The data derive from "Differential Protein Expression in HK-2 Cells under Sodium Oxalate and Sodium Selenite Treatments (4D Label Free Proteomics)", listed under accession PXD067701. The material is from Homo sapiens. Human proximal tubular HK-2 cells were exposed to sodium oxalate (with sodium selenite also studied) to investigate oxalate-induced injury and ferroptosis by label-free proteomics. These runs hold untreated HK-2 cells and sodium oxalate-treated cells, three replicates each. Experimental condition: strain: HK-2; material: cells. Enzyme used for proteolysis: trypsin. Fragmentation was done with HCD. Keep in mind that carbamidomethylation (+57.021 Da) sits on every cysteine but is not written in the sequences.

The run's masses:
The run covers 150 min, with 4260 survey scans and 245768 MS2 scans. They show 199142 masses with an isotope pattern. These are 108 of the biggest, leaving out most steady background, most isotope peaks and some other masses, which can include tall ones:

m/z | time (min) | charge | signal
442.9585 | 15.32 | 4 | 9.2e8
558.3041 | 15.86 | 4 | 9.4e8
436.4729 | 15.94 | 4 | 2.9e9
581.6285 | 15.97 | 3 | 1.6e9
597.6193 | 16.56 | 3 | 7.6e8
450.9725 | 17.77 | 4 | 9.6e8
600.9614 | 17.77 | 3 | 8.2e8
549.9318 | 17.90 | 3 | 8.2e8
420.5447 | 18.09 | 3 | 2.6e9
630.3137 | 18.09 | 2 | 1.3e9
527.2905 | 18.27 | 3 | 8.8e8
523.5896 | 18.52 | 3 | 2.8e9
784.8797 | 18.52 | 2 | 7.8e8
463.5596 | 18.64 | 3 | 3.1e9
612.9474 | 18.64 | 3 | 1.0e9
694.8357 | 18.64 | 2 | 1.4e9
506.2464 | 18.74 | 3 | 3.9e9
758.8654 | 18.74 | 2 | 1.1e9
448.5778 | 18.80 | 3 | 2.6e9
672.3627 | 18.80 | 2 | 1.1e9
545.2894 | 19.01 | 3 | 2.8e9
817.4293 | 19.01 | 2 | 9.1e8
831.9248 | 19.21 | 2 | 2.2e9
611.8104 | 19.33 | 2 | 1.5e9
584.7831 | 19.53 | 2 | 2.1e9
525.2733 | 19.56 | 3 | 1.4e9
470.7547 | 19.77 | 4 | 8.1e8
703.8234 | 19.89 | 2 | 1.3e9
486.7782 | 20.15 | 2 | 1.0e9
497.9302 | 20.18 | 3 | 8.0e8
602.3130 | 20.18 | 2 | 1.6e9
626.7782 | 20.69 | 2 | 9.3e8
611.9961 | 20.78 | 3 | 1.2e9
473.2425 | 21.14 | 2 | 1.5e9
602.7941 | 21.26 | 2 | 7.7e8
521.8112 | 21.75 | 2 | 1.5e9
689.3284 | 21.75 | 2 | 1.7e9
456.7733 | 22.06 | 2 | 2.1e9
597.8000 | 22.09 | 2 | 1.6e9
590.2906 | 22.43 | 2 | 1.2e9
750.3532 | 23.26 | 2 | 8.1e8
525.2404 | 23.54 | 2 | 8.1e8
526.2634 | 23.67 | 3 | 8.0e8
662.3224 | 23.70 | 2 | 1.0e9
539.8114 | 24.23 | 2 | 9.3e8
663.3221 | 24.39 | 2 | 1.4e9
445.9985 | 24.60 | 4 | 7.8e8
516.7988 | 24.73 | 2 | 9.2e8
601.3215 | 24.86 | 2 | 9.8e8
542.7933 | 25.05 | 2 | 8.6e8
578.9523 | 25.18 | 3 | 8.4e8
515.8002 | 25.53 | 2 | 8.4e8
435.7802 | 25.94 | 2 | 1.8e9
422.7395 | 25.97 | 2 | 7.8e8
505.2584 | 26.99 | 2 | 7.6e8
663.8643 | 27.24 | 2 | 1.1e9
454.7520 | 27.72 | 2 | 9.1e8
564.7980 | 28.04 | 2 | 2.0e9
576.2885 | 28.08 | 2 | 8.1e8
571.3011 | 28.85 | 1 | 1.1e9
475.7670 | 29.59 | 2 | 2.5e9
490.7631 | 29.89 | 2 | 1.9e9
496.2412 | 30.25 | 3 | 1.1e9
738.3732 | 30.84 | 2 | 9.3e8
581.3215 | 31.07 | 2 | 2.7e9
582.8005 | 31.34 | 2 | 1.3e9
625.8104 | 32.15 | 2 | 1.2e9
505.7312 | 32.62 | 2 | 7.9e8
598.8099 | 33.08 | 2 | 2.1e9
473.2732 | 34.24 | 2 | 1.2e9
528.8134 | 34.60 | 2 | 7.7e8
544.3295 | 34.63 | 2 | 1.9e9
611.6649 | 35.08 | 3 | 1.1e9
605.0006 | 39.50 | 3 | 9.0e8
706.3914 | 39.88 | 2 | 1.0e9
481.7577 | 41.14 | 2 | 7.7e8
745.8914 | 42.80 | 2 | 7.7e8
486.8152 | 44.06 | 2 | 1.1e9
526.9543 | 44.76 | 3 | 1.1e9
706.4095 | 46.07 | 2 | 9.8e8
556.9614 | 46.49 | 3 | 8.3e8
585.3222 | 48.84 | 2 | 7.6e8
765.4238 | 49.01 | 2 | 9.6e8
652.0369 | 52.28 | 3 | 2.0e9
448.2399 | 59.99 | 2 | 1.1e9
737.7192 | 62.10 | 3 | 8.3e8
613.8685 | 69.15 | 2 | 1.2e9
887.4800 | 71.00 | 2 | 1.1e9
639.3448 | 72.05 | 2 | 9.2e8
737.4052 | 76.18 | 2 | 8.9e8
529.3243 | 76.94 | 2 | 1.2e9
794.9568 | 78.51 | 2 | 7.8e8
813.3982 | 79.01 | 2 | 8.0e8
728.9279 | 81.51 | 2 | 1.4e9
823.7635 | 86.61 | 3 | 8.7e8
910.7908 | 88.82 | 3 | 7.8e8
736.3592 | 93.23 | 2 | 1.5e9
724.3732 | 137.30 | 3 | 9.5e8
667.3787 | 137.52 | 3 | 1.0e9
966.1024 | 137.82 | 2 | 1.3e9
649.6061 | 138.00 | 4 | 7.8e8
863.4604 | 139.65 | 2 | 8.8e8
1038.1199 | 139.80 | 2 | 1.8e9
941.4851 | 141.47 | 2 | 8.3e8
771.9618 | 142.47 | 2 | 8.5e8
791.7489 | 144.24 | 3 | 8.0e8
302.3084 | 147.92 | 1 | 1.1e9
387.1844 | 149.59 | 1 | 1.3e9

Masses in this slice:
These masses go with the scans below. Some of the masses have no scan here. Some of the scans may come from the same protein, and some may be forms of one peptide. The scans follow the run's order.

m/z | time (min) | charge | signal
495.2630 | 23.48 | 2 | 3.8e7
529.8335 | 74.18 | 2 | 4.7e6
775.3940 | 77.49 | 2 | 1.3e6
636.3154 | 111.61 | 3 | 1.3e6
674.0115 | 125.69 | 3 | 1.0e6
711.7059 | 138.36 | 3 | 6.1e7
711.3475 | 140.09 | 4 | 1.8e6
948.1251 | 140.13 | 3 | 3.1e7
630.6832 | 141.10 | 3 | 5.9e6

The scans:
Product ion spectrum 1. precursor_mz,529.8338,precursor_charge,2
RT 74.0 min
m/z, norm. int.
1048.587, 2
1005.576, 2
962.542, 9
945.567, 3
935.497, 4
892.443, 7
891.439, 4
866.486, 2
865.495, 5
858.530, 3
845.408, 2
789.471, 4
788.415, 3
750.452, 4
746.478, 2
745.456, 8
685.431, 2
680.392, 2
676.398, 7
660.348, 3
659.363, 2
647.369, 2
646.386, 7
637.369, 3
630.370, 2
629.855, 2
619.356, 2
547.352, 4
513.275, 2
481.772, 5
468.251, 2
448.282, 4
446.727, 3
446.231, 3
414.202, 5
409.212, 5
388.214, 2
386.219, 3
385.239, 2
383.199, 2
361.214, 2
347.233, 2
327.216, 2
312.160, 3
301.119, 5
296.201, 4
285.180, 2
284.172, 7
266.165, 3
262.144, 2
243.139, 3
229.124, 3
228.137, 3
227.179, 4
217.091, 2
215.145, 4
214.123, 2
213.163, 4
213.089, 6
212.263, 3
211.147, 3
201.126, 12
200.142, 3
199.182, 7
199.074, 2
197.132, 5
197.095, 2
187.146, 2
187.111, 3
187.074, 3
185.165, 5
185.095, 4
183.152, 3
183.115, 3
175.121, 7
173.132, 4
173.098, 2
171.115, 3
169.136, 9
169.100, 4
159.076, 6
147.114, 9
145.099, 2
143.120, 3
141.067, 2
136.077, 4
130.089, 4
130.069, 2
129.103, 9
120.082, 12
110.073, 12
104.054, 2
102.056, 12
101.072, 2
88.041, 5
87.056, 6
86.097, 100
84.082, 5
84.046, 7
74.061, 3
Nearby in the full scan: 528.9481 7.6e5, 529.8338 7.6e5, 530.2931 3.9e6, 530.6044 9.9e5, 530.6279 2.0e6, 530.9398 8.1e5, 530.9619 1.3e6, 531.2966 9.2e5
Likeliest peptide: LSIVTALVDK
Estimated confidence: 90%
Explained peaks:
147.114,y1
262.144,y2
361.214,y3
646.386,y6
745.456,y7
858.530,y8
945.567,y9
201.126,b2
129.103,y1-H2O
130.089,y1-NH3
183.115,b2-H2O
296.201,b3-H2O
173.132,a2
74.061,immonium T
84.082,immonium K-NH3
86.097,immonium L/I
88.041,immonium D

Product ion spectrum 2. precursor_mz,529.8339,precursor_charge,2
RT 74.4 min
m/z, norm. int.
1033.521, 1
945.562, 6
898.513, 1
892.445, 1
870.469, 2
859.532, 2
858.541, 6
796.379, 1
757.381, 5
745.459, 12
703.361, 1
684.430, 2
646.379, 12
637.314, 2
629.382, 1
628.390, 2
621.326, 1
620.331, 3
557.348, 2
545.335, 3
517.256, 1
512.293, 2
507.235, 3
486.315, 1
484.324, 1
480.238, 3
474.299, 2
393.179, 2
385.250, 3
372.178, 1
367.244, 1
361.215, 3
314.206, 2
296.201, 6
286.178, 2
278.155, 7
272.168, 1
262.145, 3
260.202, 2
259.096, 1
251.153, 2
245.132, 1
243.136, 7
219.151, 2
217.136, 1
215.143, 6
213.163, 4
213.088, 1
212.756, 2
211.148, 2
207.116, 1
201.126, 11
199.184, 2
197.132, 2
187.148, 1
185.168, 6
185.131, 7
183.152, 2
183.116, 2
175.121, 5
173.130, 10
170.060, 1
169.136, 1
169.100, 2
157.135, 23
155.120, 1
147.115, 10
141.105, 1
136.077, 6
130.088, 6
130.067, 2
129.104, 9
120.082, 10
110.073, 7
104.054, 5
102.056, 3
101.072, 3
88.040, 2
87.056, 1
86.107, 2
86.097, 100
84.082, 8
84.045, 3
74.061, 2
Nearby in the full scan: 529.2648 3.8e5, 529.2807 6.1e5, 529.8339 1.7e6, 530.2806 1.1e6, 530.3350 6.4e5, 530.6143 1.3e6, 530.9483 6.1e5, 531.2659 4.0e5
Same precursor as scan 1 and at about the same time. Recurring here: that scan's b2, y1, y2, y3, y6, y7, y8 and y9.
Likeliest peptide: LSIVTALVDK
Estimated confidence: 99%
Explained peaks:
147.115,y1
262.145,y2
361.215,y3
474.299,y4
545.335,y5
646.379,y6
745.459,y7
858.541,y8
945.562,y9
201.126,b2
314.206,b3
129.104,y1-H2O
130.088,y1-NH3
183.116,b2-H2O
296.201,b3-H2O
173.130,a2
157.135,internal AL-CO
185.131,internal AL
185.168,internal IV-CO
213.163,internal IV
286.178,internal TAL
385.250,internal IVTA
74.061,immonium T
84.082,immonium K-NH3
86.097,immonium L/I
88.040,immonium D

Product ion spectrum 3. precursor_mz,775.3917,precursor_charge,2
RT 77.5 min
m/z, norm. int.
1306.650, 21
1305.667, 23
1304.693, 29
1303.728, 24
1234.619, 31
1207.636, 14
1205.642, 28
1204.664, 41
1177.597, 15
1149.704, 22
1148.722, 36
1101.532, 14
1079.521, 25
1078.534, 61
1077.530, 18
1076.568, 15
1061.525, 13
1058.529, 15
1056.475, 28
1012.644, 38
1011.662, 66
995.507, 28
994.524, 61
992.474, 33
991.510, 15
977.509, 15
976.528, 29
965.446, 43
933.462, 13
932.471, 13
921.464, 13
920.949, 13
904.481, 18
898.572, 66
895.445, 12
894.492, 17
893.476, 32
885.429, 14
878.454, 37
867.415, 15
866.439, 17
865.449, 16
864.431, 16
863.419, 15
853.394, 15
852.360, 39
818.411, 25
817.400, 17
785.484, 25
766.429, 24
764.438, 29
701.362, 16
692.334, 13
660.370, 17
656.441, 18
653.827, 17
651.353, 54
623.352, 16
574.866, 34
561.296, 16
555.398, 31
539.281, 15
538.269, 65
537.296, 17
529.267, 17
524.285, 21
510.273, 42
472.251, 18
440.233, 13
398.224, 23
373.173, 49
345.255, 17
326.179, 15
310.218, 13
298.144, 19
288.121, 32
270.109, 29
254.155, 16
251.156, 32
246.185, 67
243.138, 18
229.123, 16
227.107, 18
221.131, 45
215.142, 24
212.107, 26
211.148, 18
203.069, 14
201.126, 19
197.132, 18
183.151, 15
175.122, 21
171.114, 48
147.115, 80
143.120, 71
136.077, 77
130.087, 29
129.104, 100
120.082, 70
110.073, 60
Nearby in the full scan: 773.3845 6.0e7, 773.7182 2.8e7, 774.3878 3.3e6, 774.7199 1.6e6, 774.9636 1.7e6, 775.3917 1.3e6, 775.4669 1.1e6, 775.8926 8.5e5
Likeliest peptide: DSLGVLICYMHNK
Estimated confidence: 99%
Explained peaks:
147.115,y1
398.224,y3
529.267,y4
692.334,y5
852.360,y6
965.446,y7
1078.534,y8
1177.597,y9
1234.619,y10
203.069,b2
373.173,b4
472.251,b5
129.104,y1-H2O
130.087,y1-NH3
298.144,b3-H2O
110.073,immonium H
136.077,immonium Y

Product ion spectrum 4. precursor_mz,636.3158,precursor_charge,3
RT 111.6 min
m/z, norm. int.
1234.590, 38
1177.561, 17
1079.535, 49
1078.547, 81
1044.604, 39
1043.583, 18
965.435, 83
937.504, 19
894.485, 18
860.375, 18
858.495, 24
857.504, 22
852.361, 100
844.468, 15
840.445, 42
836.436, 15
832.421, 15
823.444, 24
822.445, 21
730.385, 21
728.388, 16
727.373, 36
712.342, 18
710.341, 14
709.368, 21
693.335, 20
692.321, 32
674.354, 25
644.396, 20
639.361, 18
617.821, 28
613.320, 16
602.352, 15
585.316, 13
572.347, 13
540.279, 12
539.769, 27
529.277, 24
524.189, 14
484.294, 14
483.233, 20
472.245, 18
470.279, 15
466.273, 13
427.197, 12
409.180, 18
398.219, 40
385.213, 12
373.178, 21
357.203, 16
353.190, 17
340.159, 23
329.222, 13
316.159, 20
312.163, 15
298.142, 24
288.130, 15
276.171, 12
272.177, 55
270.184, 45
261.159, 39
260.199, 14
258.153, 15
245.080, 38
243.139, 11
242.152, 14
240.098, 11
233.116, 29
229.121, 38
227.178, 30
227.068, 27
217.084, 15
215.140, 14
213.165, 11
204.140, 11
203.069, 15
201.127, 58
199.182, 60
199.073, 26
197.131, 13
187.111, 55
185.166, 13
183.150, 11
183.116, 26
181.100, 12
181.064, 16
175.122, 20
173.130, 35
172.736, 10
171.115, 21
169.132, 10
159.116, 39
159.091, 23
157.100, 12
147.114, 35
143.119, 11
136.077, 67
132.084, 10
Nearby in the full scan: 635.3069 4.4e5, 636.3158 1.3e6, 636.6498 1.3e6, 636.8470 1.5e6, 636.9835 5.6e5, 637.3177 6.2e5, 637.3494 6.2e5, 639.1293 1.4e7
Against scan 3, the neutral mass is about 357.16 Da heavier. The peaks in common include scan 3's y1, y3, y5, y6, y7 and y8.
Likeliest peptide: EDLDSLGVLICYMHNK
Estimated confidence: 99%
Explained peaks:
147.114,y1
261.159,y2
398.219,y3
692.321,y5
852.361,y6
965.435,y7
483.233,y7^2
1078.547,y8
539.769,y8^2
617.821,y10^2
674.354,y11^2
245.080,b2
709.368,y12-NH3^2
227.068,b2-H2O
340.159,b3-H2O
217.084,a2
270.184,internal LGV
136.077,immonium Y

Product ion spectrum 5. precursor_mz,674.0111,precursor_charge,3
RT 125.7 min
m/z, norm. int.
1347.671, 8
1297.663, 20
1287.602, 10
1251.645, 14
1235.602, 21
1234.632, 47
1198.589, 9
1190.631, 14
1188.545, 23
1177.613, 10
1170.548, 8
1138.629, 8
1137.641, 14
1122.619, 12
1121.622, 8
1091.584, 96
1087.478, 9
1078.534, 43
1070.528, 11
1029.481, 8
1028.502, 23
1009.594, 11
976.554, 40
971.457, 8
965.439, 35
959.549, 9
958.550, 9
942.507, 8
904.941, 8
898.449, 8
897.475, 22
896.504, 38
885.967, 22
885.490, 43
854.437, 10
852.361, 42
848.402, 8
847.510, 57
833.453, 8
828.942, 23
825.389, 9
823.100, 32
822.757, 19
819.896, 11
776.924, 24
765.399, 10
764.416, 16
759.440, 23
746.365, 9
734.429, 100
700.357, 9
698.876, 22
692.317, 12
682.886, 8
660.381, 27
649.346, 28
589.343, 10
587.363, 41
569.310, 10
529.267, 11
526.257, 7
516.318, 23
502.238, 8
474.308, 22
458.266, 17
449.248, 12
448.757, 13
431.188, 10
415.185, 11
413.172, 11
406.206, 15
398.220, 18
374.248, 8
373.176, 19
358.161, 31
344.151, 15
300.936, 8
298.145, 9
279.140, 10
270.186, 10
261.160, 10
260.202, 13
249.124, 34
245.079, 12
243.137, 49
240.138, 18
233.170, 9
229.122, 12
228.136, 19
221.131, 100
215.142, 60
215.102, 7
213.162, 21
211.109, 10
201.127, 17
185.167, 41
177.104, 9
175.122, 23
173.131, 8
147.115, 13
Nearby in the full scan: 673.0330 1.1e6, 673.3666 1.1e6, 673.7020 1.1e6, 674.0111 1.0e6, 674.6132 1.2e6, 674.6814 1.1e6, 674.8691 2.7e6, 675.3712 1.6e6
Relative to scan 4, the neutral mass is about 113.09 Da heavier. Recurring here: that scan's y1, y2, y3, y5, y6, y7 and y8. Shifted by that mass: scan 4's b2 to 358.161 (b3 here).
Likeliest peptide: LEDLDSLGVLICYMHNK
Estimated confidence: 99%
Explained peaks:
147.115,y1
261.160,y2
398.220,y3
529.267,y4
692.317,y5
852.361,y6
965.439,y7
1078.534,y8
1177.613,y9
1234.632,y10
243.137,b2
358.161,b3
942.507,b9
215.142,a2

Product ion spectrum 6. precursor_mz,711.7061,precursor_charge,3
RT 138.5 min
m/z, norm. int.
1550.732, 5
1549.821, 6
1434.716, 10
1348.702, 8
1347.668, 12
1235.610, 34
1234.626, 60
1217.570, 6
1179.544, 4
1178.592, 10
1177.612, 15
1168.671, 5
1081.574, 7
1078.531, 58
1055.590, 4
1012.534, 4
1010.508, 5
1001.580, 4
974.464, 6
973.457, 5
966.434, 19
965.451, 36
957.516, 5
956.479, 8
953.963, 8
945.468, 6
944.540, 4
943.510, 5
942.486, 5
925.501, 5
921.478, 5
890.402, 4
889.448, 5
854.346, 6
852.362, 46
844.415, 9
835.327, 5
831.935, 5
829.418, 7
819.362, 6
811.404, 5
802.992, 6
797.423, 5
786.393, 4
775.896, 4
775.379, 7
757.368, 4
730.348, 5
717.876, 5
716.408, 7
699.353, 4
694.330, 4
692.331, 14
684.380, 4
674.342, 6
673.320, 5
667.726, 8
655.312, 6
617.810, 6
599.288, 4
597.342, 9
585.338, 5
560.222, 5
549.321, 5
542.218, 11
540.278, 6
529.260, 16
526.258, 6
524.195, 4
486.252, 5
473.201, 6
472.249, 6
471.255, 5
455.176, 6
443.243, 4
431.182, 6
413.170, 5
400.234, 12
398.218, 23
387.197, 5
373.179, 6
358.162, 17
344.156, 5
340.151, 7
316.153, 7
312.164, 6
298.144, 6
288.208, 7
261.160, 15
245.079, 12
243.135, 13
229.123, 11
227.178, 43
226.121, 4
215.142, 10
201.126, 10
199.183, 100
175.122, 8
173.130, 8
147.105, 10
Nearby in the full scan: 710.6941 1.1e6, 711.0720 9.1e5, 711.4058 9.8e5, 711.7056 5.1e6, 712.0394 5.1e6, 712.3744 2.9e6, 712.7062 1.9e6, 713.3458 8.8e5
Relative to scan 5, the neutral mass is about 113.08 Da heavier. The peaks in common include that scan's y3, y4, y5, y6, y7, y8, y9 and y10. Moved by the same mass: scan 5's b3 to 471.255 (b4 here), b9 to 1055.590 (b10 here).
Likeliest peptide: ILEDLDSLGVLICYMHNK
Estimated confidence: 99%
Explained peaks:
261.160,y2
398.218,y3
529.260,y4
692.331,y5
852.362,y6
965.451,y7
1078.531,y8
1177.612,y9
1234.626,y10
617.810,y10^2
1347.668,y11
674.342,y11^2
1434.716,y12
717.876,y12^2
775.379,y13^2
831.935,y14^2
889.448,y15^2
953.963,y16^2
1010.508,y17^2
227.178,b2
471.255,b4
699.353,b6
786.393,b7
956.479,b9
1055.590,b10
1168.671,b11
835.327,y6-NH3
1217.570,y10-NH3
945.468,y16-NH3^2
199.183,a2
173.130,internal SL-CO
201.126,internal SL
215.142,internal LE-CO
229.123,internal DL
243.135,internal LE
245.079,internal ED
298.144,internal LDS-H2O
316.153,internal LDS
340.151,internal LED-H2O
358.162,internal LED
431.182,internal DLDS

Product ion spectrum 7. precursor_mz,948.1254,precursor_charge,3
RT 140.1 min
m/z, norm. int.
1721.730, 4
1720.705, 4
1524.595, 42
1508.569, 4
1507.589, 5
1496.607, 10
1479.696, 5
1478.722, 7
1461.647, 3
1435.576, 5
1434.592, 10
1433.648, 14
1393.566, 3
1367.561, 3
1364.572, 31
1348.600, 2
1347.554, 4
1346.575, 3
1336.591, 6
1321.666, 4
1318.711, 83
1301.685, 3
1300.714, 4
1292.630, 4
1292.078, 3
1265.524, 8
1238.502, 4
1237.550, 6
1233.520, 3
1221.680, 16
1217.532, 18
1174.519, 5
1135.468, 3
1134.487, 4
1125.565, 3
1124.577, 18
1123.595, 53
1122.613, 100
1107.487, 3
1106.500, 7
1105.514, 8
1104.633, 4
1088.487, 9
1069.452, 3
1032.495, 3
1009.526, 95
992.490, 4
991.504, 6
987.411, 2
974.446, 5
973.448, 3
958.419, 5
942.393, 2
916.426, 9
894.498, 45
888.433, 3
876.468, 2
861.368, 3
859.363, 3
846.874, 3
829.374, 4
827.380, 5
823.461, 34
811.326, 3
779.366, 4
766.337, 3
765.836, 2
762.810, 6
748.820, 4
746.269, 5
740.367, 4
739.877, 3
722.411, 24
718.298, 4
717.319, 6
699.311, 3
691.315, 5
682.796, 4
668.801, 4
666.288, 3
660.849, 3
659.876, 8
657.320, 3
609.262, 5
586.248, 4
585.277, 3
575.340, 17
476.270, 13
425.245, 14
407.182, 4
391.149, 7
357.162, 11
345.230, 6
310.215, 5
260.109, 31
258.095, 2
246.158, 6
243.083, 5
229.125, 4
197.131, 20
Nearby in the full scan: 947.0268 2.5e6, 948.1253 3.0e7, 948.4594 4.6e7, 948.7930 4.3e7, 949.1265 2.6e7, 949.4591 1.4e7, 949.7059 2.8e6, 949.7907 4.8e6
Likeliest peptide: MQMFQLHGDEFCPVLDATFVMVAR
Estimated confidence: 99%
Explained peaks:
246.158,y2
345.230,y3
476.270,y4
575.340,y5
722.411,y6
823.461,y7
894.498,y8
1009.526,y9
1122.613,y10
1221.680,y11
1318.711,y12
659.876,y12^2
739.877,y13^2
1032.495,y18^2
260.109,b2
391.149,b3
666.288,b5
779.366,b6
916.426,b7
973.448,b8
1088.487,b9
1217.532,b10
609.262,b10^2
1364.572,b11
682.796,b11^2
1524.595,b12
762.810,b12^2
811.326,b13^2
1720.705,b14
1134.487,b19^2
229.125,y2-NH3
876.468,y8-H2O
991.504,y9-H2O
992.490,y9-NH3
1300.714,y12-H2O
1301.685,y12-NH3
243.083,b2-NH3
1346.575,b11-H2O
1347.554,b11-NH3
1507.589,b12-NH3
888.433,a7
1336.591,a11
197.131,internal PV
258.095,internal CP
310.215,internal PVL
357.162,internal CPV
425.245,internal PVLD

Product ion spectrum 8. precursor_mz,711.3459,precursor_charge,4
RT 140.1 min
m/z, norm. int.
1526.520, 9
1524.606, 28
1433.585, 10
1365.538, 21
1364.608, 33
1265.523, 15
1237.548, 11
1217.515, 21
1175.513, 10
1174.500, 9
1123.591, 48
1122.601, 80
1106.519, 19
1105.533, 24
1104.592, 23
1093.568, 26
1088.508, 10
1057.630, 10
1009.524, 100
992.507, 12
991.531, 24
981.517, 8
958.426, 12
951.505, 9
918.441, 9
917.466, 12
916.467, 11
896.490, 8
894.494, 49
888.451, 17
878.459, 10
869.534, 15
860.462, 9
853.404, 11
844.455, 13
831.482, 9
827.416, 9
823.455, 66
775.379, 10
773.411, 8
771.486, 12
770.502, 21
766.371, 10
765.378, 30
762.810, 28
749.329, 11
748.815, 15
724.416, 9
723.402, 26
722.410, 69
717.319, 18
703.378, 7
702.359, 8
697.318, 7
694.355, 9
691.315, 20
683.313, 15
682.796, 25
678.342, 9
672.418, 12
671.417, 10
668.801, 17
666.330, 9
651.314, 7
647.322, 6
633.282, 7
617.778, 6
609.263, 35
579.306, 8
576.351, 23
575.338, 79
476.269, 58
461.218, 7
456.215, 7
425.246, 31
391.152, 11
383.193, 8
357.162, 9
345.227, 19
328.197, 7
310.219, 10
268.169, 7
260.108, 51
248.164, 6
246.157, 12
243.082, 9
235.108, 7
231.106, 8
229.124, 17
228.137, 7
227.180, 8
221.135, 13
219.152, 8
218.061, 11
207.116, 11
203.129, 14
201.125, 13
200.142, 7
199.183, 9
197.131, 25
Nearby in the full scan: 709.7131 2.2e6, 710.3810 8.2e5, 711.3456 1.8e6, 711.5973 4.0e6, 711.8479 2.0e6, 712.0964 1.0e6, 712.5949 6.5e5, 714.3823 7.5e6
Same neutral mass as scan 7, in a different charge state and at about the same time. The peaks in common include that scan's y3, y4, y5, y6, y7, y8, y9 and y10.
Likeliest peptide: MQMFQLHGDEFCPVLDATFVMVAR
Estimated confidence: 99%
Explained peaks:
246.157,y2
345.227,y3
476.269,y4
575.338,y5
722.410,y6
823.455,y7
894.494,y8
1009.524,y9
1122.601,y10
260.108,b2
391.152,b3
1217.515,b10
609.263,b10^2
682.796,b11^2
1524.606,b12
762.810,b12^2
328.197,y3-NH3
1104.592,y10-H2O
243.082,b2-NH3
197.131,internal PV
357.162,internal CPV

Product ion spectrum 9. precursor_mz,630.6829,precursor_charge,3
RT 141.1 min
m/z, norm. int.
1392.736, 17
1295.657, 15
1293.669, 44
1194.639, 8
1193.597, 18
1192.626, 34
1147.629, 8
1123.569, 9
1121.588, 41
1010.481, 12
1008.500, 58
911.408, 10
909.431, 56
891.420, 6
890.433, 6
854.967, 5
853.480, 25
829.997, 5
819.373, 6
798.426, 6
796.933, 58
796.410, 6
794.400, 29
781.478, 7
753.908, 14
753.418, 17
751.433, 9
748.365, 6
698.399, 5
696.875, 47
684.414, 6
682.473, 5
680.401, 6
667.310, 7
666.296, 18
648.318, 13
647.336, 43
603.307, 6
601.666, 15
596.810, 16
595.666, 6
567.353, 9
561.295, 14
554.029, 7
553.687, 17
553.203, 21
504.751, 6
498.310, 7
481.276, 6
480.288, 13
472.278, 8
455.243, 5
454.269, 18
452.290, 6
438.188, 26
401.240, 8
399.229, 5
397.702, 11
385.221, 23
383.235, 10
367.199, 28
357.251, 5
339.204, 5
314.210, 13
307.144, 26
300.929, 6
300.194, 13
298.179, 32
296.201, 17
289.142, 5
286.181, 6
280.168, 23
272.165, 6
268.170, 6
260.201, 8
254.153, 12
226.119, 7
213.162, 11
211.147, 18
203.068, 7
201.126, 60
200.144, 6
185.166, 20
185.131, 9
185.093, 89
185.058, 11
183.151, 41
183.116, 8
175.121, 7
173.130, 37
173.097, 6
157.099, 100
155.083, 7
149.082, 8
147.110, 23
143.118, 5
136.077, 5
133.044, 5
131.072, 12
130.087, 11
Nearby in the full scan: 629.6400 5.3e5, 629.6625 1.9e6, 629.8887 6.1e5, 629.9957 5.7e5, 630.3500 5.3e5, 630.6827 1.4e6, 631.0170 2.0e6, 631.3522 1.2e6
Likeliest peptide: SPLSIVTALVDKIDMCK
Estimated confidence: 99%
Explained peaks:
147.110,y1
307.144,y2
438.188,y3
553.203,y4
666.296,y5
794.400,y6
397.702,y6^2
909.431,y7
1008.500,y8
504.751,y8^2
1121.588,y9
561.295,y9^2
1192.626,y10
596.810,y10^2
1293.669,y11
647.336,y11^2
1392.736,y12
696.875,y12^2
753.418,y13^2
796.933,y14^2
853.480,y15^2
601.666,y16^3
185.093,b2
298.179,b3
698.399,b7
130.087,y1-NH3
891.420,y7-H2O
280.168,b3-H2O
367.199,b4-H2O
480.288,b5-H2O
680.401,b7-H2O
751.433,b8-H2O
157.099,a2
173.130,internal LS-CO
183.116,internal LS-H2O
183.151,internal PL-CO
185.131,internal AL
185.166,internal IV-CO
201.126,internal LS
211.147,internal PL
213.162,internal IV
254.153,internal VTA-H2O
268.170,internal TAL-H2O
272.165,internal VTA
286.181,internal TAL
296.201,internal LSI-H2O
300.194,internal SIV
314.210,internal LSI
399.229,internal ALVD
401.240,internal SIVT
133.044,immonium C(cam)

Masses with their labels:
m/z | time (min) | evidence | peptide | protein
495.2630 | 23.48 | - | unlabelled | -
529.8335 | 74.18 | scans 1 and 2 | LSIVTALVDK | ACOT9
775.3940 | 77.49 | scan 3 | DSLGVLICYMHNK | ACOT9
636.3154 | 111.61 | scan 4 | EDLDSLGVLICYMHNK | ACOT9
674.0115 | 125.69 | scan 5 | LEDLDSLGVLICYMHNK | ACOT9
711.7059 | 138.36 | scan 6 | ILEDLDSLGVLICYMHNK | ACOT9
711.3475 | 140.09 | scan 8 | MQMFQLHGDEFCPVLDATFVMVAR | ACOT9
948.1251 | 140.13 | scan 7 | MQMFQLHGDEFCPVLDATFVMVAR | ACOT9
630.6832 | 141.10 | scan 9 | SPLSIVTALVDKIDMCK | ACOT9

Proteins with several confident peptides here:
- Scans 1, 2, 3, 4, 5, 6, 7, 8 and 9: 7 peptides of Acyl-coenzyme A thioesterase 9, mitochondrial (ACOT9, Q9Y305). These scans cover residues 116-133, 140-156 and 183-206 of its 439 residues.